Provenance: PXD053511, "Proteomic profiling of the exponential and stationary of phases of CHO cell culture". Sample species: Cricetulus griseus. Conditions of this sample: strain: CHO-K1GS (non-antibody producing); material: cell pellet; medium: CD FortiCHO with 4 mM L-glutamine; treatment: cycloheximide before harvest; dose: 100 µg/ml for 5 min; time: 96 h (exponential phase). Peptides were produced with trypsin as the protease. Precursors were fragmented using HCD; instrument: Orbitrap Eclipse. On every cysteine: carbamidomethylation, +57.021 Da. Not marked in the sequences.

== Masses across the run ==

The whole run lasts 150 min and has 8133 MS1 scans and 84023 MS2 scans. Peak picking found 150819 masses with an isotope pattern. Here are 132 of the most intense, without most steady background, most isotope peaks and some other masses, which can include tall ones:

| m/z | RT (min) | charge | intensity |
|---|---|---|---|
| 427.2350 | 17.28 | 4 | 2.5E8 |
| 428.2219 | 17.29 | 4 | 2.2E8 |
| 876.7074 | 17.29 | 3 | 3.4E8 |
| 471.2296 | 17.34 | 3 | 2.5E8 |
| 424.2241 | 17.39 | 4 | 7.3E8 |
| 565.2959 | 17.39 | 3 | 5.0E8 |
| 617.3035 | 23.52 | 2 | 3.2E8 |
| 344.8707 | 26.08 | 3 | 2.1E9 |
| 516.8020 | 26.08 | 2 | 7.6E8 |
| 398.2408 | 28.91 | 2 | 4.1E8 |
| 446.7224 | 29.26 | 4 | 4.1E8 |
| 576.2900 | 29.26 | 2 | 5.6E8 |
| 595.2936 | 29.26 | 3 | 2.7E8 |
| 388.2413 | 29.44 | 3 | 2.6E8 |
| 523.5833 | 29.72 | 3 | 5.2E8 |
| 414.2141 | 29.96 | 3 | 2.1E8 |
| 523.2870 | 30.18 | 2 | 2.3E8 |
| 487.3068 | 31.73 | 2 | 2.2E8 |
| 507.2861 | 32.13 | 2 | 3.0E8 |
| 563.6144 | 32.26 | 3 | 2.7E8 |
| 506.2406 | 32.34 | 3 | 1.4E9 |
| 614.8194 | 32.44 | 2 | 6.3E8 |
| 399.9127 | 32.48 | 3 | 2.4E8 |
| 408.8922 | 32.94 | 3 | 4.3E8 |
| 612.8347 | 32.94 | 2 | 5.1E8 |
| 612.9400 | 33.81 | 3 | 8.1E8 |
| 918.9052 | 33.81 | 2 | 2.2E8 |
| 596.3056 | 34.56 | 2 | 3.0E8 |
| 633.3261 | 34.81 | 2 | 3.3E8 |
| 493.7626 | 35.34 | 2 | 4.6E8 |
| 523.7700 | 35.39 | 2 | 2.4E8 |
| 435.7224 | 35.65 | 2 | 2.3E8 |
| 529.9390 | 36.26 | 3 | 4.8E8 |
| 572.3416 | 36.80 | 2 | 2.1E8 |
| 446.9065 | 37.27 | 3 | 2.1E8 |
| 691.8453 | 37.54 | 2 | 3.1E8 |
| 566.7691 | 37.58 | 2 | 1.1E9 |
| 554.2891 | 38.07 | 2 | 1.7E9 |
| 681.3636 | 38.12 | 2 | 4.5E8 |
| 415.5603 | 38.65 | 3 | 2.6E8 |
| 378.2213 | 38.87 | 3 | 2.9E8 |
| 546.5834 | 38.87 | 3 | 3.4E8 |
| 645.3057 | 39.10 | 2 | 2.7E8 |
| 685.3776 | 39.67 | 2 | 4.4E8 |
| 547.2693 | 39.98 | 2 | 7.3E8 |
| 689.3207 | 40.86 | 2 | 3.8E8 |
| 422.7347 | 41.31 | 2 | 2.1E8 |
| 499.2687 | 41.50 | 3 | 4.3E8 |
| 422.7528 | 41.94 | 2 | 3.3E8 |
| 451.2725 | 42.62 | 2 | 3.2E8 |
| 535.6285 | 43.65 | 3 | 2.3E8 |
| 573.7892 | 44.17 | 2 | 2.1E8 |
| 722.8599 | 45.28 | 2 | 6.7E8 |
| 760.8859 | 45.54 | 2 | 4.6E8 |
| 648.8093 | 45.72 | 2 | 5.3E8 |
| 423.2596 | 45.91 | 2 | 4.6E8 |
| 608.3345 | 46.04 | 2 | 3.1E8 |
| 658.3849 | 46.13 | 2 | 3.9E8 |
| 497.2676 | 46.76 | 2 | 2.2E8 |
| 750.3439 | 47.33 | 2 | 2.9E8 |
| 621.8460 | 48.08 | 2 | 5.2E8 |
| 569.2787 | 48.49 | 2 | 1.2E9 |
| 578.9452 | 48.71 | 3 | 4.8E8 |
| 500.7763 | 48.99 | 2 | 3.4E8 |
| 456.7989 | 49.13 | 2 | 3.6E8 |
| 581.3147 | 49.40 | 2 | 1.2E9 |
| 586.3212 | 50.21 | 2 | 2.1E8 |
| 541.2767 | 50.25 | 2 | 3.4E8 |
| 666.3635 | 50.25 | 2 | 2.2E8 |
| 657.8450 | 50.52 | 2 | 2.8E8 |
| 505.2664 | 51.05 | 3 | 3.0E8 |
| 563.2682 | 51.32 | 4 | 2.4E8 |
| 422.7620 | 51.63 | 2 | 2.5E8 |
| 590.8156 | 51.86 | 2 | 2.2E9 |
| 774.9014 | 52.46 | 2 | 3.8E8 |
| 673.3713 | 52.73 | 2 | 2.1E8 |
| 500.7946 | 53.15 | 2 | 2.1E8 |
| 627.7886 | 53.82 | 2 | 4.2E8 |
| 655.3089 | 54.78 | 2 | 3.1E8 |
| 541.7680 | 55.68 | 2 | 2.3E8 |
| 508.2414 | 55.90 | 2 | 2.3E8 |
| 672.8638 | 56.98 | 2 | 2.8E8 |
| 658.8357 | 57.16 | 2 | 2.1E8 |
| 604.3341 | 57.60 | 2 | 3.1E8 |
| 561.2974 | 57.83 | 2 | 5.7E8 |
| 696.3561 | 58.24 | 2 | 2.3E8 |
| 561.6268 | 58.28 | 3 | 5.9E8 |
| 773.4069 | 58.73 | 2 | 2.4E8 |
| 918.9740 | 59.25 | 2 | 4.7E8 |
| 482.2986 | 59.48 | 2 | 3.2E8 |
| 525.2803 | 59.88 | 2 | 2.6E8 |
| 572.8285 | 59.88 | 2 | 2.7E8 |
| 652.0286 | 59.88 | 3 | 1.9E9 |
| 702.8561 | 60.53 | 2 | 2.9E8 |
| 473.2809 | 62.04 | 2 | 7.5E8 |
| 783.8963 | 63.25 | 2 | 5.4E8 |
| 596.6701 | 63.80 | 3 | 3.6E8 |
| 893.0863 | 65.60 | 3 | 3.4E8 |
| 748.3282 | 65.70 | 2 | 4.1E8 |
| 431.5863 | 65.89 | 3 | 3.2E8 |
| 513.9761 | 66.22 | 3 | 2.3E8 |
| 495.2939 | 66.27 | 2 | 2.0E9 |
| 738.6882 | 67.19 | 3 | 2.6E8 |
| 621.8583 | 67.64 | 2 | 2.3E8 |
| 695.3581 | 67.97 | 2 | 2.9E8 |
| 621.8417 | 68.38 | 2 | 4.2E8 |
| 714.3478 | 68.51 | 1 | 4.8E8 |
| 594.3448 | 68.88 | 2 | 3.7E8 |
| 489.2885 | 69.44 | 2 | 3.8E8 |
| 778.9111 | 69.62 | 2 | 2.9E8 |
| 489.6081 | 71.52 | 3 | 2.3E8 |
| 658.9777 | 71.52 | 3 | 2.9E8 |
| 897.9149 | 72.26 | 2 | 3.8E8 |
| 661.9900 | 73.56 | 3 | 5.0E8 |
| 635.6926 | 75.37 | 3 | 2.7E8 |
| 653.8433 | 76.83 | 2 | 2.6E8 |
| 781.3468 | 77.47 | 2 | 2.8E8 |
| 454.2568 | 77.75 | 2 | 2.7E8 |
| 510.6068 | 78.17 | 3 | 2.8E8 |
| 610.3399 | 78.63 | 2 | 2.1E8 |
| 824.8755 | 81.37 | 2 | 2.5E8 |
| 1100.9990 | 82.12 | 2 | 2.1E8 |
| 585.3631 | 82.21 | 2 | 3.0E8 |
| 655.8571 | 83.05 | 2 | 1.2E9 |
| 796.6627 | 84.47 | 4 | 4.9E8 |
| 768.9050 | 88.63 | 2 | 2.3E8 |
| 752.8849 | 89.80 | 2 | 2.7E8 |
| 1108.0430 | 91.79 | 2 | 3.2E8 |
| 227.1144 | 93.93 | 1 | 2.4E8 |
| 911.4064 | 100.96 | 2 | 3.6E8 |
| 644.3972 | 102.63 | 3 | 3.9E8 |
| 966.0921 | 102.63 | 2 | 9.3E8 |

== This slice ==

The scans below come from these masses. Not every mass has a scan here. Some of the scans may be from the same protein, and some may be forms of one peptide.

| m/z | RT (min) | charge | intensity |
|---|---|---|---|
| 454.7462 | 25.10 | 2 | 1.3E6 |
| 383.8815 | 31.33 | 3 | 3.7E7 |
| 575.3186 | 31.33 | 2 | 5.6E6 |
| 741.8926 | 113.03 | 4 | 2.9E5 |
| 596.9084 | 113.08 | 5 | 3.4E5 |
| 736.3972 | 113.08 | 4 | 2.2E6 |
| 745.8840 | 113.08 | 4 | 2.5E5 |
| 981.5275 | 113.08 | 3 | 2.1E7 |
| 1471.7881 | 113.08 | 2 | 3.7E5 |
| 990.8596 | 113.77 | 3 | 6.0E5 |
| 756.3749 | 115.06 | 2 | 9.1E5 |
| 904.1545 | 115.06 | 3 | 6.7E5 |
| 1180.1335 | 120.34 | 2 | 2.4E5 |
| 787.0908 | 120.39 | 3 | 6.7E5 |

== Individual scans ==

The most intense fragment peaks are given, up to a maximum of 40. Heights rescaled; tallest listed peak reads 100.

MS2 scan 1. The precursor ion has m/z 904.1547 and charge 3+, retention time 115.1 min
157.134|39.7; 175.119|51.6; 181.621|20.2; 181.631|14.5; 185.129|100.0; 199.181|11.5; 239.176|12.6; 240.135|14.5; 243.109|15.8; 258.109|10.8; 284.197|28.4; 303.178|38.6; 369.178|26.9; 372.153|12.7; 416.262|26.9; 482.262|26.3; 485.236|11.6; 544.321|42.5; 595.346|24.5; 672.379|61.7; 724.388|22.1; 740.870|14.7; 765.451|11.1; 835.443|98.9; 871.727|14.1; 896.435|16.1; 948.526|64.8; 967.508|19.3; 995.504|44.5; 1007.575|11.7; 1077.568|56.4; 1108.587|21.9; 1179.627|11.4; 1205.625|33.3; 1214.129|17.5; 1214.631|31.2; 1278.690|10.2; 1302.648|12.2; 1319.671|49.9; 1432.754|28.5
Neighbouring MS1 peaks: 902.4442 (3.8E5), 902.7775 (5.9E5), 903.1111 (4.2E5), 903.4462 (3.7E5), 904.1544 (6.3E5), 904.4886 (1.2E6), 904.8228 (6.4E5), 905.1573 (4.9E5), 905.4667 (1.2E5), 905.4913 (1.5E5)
Leading candidate: ALVPAAELLES(+27.99)GVINQELYQQLQR
Confidence: fairly high
Peak identities: {"175.119": "y1 +R", "303.178": "y2 +Q", "416.262": "y3 +L", "544.321": "y4 +Q", "672.379": "y5 +Q", "835.443": "y6 +Y", "948.526": "y7 +L", "1077.568": "y8 +E", "1205.625": "y9 +Q", "1319.671": "y10 +N", "1432.754": "y11 +I", "1214.129": "y21 2+", "185.129": "b2 +AL", "284.197": "b3 +V", "765.451": "b8", "1007.575": "b10 +LE", "1179.627": "b12 +S(+27.99)G", "1278.690": "b13 +V", "1302.648": "y10-NH3", "157.134": "a2", "240.135": "internal PAA", "243.109": "internal NQ", "258.109": "internal QE", "369.178": "internal PAAE", "372.153": "internal NQE", "482.262": "internal PAAEL", "485.236": "internal INQE", "595.346": "internal PAAELL", "1214.631": "y21 2+ isotope"}

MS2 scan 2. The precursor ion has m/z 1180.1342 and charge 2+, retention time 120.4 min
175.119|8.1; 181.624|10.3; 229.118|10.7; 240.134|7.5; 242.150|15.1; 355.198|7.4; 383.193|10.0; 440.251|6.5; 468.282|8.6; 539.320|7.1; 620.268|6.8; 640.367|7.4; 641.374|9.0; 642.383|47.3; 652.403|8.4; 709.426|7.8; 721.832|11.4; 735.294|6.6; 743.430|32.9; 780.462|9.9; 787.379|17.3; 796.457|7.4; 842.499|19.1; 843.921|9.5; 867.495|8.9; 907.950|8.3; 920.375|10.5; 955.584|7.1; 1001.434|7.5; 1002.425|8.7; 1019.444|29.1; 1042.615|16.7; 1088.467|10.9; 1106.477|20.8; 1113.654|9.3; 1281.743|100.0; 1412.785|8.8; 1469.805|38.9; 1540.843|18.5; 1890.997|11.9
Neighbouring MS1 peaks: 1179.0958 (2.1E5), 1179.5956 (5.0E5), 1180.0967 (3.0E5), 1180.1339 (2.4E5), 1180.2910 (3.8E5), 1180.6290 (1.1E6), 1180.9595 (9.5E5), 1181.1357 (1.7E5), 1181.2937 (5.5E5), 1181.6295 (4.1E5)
Leading candidate: GMEYTLDLLLEAVTQRGHRR isolated at M+1
Confidence: very low
Other possibilities: RPAAAAPAERDERGPPTSVAALR (very low)
The fragments do not clearly separate these candidates.
Peak identities, assuming the first: {"175.119": "y1 +R", "468.282": "y3 +HR", "1890.997": "b17"}

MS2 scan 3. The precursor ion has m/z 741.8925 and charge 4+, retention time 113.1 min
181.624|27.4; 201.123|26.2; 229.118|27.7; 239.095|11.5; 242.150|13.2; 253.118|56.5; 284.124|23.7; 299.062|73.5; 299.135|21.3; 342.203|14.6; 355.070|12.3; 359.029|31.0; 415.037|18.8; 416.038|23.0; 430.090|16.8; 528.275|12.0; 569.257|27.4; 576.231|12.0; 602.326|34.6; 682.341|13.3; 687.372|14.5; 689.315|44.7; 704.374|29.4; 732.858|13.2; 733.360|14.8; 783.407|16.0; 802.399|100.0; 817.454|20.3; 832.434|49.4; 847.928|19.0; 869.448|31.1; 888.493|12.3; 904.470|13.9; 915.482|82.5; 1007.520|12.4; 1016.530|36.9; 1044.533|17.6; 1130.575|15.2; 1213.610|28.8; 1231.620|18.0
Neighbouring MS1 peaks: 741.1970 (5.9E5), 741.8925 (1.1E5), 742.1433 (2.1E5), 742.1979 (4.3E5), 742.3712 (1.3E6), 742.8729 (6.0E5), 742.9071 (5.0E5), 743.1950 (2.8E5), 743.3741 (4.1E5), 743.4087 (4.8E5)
Leading candidate: unidentified

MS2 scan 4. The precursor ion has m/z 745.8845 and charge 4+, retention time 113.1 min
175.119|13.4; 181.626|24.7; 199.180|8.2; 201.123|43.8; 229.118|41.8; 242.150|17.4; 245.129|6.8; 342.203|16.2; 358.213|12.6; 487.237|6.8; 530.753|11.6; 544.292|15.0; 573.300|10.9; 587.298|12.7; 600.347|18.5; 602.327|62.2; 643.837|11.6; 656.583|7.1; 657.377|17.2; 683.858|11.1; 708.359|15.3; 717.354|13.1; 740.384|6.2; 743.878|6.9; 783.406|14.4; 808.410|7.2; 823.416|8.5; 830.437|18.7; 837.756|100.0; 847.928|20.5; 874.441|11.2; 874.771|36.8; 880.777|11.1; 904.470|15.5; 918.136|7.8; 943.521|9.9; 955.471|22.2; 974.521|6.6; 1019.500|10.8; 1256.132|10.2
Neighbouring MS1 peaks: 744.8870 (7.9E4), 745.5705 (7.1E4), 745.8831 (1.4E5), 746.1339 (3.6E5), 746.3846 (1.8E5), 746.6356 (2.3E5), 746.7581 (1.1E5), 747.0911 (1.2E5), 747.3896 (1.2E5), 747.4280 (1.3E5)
Leading candidate: DLLQPDVAVALLEAQAGTGHIIDPATSAR and a calcium ion in place of two protons (+37.947 Da), position not fixed by the fragments
Confidence: low
Peak identities: {"175.119": "y1 +R", "602.327": "y6", "717.354": "y7 +D", "830.437": "y8 +I", "943.521": "y9 +I", "683.858": "y14 2+", "783.406": "y16 2+ +AQ", "847.928": "y17 2+ +E", "904.470": "y18 2+ +L", "1256.132": "y25 2+", "837.756": "y25 3+", "918.136": "y27 3+ +LQ", "229.118": "b2 +DL", "342.203": "b3 +L", "1019.500": "b20 2+", "201.123": "a2", "242.150": "internal LQ"}

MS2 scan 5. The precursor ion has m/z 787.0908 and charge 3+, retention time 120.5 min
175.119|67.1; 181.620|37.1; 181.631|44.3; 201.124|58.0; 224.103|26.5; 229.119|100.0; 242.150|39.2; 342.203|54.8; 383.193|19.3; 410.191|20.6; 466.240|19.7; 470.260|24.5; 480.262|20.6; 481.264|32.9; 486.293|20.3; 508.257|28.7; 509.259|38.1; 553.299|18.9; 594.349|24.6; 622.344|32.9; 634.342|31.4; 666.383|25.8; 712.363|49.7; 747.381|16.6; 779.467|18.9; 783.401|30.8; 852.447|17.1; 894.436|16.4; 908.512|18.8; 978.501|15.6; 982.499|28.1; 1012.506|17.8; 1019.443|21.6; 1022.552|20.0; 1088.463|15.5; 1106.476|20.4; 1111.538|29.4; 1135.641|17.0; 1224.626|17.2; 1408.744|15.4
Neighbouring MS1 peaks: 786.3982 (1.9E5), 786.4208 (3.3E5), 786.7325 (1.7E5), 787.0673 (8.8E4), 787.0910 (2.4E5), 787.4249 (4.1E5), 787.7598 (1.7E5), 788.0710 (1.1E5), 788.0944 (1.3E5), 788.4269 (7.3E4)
Leading candidate: DLLQPDVAVALLEAQAGTGHIID
Confidence: high
Peak identities: {"712.363": "y7", "783.401": "y8 +A", "982.499": "y10 +AQ", "1111.538": "y11 +E", "1224.626": "y12 +L", "1408.744": "y14 +AL", "229.119": "b2 +DL", "342.203": "b3 +L", "470.260": "b4 +Q", "852.447": "b8", "1022.552": "b10 +VA", "1135.641": "b11 +L", "894.436": "y9-NH3", "201.124": "a2", "242.150": "internal LQ", "383.193": "internal PDVA", "553.299": "internal PDVAVA"}

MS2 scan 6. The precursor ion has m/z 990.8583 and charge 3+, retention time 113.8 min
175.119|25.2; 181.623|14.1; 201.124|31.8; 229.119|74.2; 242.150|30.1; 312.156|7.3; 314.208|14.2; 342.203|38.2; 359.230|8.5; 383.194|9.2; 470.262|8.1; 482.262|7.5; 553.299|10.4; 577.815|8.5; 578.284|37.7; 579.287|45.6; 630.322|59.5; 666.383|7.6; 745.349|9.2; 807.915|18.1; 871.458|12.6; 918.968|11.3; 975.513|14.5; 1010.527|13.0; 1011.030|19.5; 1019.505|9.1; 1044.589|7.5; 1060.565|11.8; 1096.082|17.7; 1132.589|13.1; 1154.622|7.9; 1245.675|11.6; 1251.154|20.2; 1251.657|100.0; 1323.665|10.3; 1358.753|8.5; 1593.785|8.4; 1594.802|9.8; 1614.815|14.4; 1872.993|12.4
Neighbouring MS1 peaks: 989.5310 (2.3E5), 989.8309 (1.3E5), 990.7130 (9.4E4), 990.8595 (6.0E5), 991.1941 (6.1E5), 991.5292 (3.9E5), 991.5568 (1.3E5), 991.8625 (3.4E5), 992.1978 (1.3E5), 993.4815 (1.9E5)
Leading candidate: DLLQPDVAVALLEAQAGTGHIIDPATS(+27.99)AR
Confidence: very low
Other possibilities: DLLQPDVAVALLEAQAGTGHIIDPAT(+27.99)SAR (very low)
The doubt is over which residue is modified.
Peak identities, assuming the first: {"175.119": "y1 +R", "630.322": "y6", "745.349": "y7 +D", "1323.665": "y13", "1010.527": "y20 2+", "1251.154": "y25 2+", "229.119": "b2 +DL", "342.203": "b3 +L", "470.262": "b4 +Q", "201.124": "a2", "314.208": "a3", "242.150": "internal AVA", "312.156": "internal PDV", "383.194": "internal PDVA", "482.262": "internal PDVAV", "553.299": "internal PDVAVA", "1011.030": "y20 2+ isotope"}

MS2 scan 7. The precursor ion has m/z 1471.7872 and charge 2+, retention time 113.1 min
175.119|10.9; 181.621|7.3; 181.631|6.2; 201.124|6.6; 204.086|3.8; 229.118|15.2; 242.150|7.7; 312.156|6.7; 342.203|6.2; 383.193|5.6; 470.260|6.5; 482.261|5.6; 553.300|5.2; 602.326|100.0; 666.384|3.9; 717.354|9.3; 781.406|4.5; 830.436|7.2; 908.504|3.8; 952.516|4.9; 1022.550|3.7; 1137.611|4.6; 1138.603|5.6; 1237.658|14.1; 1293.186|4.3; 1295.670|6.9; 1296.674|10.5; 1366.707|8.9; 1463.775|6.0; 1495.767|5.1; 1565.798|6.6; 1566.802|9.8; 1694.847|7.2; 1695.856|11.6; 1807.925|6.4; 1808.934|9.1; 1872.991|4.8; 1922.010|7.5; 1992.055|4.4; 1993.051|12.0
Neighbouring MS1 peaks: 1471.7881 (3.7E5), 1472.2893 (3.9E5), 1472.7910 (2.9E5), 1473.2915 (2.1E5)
Relative to scan 5, this peptide measures about 583.31 Da heavier. Recurring here: scan 5's b2, b3, b4 and b10. Shifted by that mass: scan 5's y7 to 1295.670 (y13 here), y8 to 1366.707 (y14 here), y10 to 1565.798 (y16 here), y11 to 1694.847 (y17 here), y12 to 1807.925 (y18 here).
Leading candidate: DLLQPDVAVALLEAQAGTGHIIDPATSAR
Confidence: high
Peak identities: {"175.119": "y1 +R", "602.326": "y6", "717.354": "y7 +D", "830.436": "y8 +I", "1137.611": "y11 +GHI", "1295.670": "y13 +GT", "1366.707": "y14 +A", "1565.798": "y16 +AQ", "1694.847": "y17 +E", "1807.925": "y18 +L", "1992.055": "y20 +AL", "229.118": "b2 +DL", "342.203": "b3 +L", "470.260": "b4 +Q", "781.406": "b7 +PDV", "1022.550": "b10 +AVA", "1296.674": "b26-H2O 2+", "201.124": "a2", "242.150": "internal LQ", "312.156": "internal PDV", "383.193": "internal PDVA", "482.261": "internal PDVAV", "553.300": "internal PDVAVA", "1566.802": "y16 isotope", "1695.856": "y17 isotope", "1808.934": "y18 isotope"}

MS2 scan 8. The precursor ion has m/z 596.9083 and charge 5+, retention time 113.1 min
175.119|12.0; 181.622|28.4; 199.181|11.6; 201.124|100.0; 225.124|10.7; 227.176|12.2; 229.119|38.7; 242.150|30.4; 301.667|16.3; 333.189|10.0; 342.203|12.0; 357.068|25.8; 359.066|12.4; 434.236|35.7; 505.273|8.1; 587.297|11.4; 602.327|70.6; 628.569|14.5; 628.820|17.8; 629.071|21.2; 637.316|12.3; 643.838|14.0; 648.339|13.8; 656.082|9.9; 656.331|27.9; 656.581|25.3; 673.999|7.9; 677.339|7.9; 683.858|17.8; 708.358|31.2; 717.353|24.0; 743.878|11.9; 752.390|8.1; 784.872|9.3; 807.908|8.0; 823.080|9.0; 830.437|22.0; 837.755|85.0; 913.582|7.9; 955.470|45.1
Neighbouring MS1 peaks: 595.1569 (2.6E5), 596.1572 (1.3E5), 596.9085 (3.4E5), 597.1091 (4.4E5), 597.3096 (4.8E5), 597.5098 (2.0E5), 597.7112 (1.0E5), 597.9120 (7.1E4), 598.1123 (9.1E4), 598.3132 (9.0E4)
Leading candidate: DLLQPDVAVALLEAQAGTGHIIDPATSAR + a calcium ion in place of two protons (+37.947 Da) (site open)
Confidence: low
Peak identities: {"175.119": "y1 +R", "333.189": "y3 +SA", "434.236": "y4 +T", "505.273": "y5 +A", "602.327": "y6 +P", "301.667": "y6 2+", "717.353": "y7 +D", "830.437": "y8 +I", "648.339": "y13 2+", "683.858": "y14 2+ +A", "677.339": "y20 3+", "837.755": "y25 3+", "229.119": "b2 +DL", "342.203": "b3 +L", "201.124": "a2", "199.181": "internal LL-CO", "227.176": "internal LL", "242.150": "internal LQ"}

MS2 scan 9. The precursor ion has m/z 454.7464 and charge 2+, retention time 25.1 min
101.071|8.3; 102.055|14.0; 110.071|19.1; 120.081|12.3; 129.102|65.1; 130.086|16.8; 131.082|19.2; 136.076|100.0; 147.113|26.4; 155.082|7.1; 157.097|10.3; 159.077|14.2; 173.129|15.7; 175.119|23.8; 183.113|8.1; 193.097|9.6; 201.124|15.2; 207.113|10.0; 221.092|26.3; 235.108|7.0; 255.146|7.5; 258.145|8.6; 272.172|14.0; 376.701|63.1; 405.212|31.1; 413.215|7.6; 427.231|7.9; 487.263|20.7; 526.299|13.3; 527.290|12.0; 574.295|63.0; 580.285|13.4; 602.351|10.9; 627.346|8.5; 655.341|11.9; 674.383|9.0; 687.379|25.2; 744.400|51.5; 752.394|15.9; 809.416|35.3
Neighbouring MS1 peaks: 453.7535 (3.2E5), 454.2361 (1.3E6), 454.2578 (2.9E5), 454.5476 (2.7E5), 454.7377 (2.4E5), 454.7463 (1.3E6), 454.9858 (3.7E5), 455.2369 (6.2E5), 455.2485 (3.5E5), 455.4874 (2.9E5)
Leading candidate: VGPELHEK
Confidence: high
Peak identities: {"147.113": "y1 +K", "413.215": "y3 +HE", "526.299": "y4 +L", "655.341": "y5 +E", "752.394": "y6 +P", "376.701": "y6 2+", "809.416": "y7 +G", "405.212": "y7 2+", "157.097": "b2 +VG", "130.086": "y1-NH3", "258.145": "y2-H2O", "129.102": "a2", "102.055": "E immonium", "110.071": "H immonium"}

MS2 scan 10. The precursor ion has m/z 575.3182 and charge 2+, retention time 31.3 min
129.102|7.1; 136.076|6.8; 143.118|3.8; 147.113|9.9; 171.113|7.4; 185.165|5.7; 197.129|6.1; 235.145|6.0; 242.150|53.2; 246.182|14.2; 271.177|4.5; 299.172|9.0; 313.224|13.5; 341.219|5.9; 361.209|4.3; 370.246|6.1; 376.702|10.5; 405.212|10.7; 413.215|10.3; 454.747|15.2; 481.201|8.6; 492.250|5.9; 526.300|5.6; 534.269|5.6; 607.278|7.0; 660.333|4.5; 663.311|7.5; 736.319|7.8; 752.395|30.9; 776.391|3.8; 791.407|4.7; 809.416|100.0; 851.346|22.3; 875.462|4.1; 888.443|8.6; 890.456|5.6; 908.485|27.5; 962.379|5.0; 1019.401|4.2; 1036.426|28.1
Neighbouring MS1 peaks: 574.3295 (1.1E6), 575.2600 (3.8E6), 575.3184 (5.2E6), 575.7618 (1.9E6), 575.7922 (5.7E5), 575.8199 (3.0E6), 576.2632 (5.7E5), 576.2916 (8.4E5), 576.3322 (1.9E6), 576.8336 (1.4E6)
Relative to scan 9, the neutral mass is about 241.14 Da heavier. The peaks in common include that scan's y1, y3, y4, y6, y6 2+, y7 and y7 2+.
Leading candidate: AGLVGPELHEK
Confidence: high
Peak identities: {"147.113": "y1 +K", "413.215": "y3 +HE", "526.300": "y4 +L", "752.395": "y6 +PE", "376.702": "y6 2+", "809.416": "y7 +G", "405.212": "y7 2+", "908.485": "y8 +V", "454.747": "y8 2+", "242.150": "b3 +AGL", "341.219": "b4 +V", "129.102": "y1-H2O", "791.407": "y7-H2O", "313.224": "a4", "143.118": "internal GL-CO", "171.113": "internal GL"}

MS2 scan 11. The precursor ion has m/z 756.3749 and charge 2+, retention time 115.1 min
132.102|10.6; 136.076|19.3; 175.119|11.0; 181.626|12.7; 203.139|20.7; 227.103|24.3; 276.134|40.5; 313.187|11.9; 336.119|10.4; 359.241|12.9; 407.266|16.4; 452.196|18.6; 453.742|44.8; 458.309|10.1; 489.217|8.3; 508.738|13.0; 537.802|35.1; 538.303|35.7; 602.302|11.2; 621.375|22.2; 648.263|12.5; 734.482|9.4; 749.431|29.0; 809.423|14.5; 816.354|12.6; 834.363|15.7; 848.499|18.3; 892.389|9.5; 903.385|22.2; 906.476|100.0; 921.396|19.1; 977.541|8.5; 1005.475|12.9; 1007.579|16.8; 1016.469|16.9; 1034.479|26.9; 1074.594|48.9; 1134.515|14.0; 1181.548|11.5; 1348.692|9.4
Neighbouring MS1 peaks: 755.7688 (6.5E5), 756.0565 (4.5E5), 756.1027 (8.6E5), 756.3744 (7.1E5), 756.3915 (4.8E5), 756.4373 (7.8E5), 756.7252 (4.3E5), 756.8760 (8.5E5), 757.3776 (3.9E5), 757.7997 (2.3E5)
Leading candidate: DPYSGQSVSLFQAL
Confidence: high
Peak identities: {"132.102": "y1 +L", "203.139": "y2 +A", "648.263": "b6", "834.363": "b8 +SV", "921.396": "b9 +S", "1034.479": "b10 +L", "1181.548": "b11 +F", "313.187": "y3-H2O", "816.354": "b8-H2O", "903.385": "b9-H2O", "1016.469": "b10-H2O", "136.076": "Y immonium"}

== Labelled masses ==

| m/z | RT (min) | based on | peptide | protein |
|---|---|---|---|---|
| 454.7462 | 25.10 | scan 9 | VGPELHEK | Plectin (A0A8C2MMF7) |
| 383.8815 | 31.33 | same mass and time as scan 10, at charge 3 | AGLVGPELHEK | Plectin (A0A8C2MMF7) |
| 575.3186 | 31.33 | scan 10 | AGLVGPELHEK | Plectin (A0A8C2MMF7) |
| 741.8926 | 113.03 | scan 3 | unknown | - |
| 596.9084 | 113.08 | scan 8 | DLLQPDVAVALLEAQAGTGHIIDPATSAR + a calcium ion in place of two protons (+37.947 Da) (site open) (only a guess) | Plectin (A0A8C2MMF7), if the peptide is right |
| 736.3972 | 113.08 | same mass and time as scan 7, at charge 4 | DLLQPDVAVALLEAQAGTGHIIDPATSAR | Plectin (A0A8C2MMF7) |
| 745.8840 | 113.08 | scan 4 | DLLQPDVAVALLEAQAGTGHIIDPATSAR plus a calcium ion in place of two protons (+37.947 Da), site not determined (only a guess) | Plectin (A0A8C2MMF7), if the peptide is right |
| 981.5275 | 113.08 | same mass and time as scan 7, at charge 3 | DLLQPDVAVALLEAQAGTGHIIDPATSAR | Plectin (A0A8C2MMF7) |
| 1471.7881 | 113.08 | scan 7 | DLLQPDVAVALLEAQAGTGHIIDPATSAR | Plectin (A0A8C2MMF7) |
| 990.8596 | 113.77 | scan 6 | DLLQPDVAVALLEAQAGTGHIIDPATS(+27.99)AR (only a guess) | Plectin (A0A8C2MMF7), if the peptide is right |
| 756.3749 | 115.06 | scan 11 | DPYSGQSVSLFQAL | Plectin (A0A8C2MMF7) |
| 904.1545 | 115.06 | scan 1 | ALVPAAELLES(+27.99)GVINQELYQQLQR | Plectin (A0A8C2MMF7) |
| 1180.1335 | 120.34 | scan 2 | GMEYTLDLLLEAVTQRGHRR isolated at M+1 (only a guess) | - |
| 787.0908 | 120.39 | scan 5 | DLLQPDVAVALLEAQAGTGHIID | Plectin (A0A8C2MMF7) |

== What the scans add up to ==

- Scans 1, 5, 7, 9, 10 and 11: 6 peptides of Plectin (LOC113834516, A0A8C2MMF7). These scans cover residues 3124-3147, 3192-3220, 3229-3239 and 3252-3265 of its 4692 residues. Scans 4, 6 and 8 may belong here too.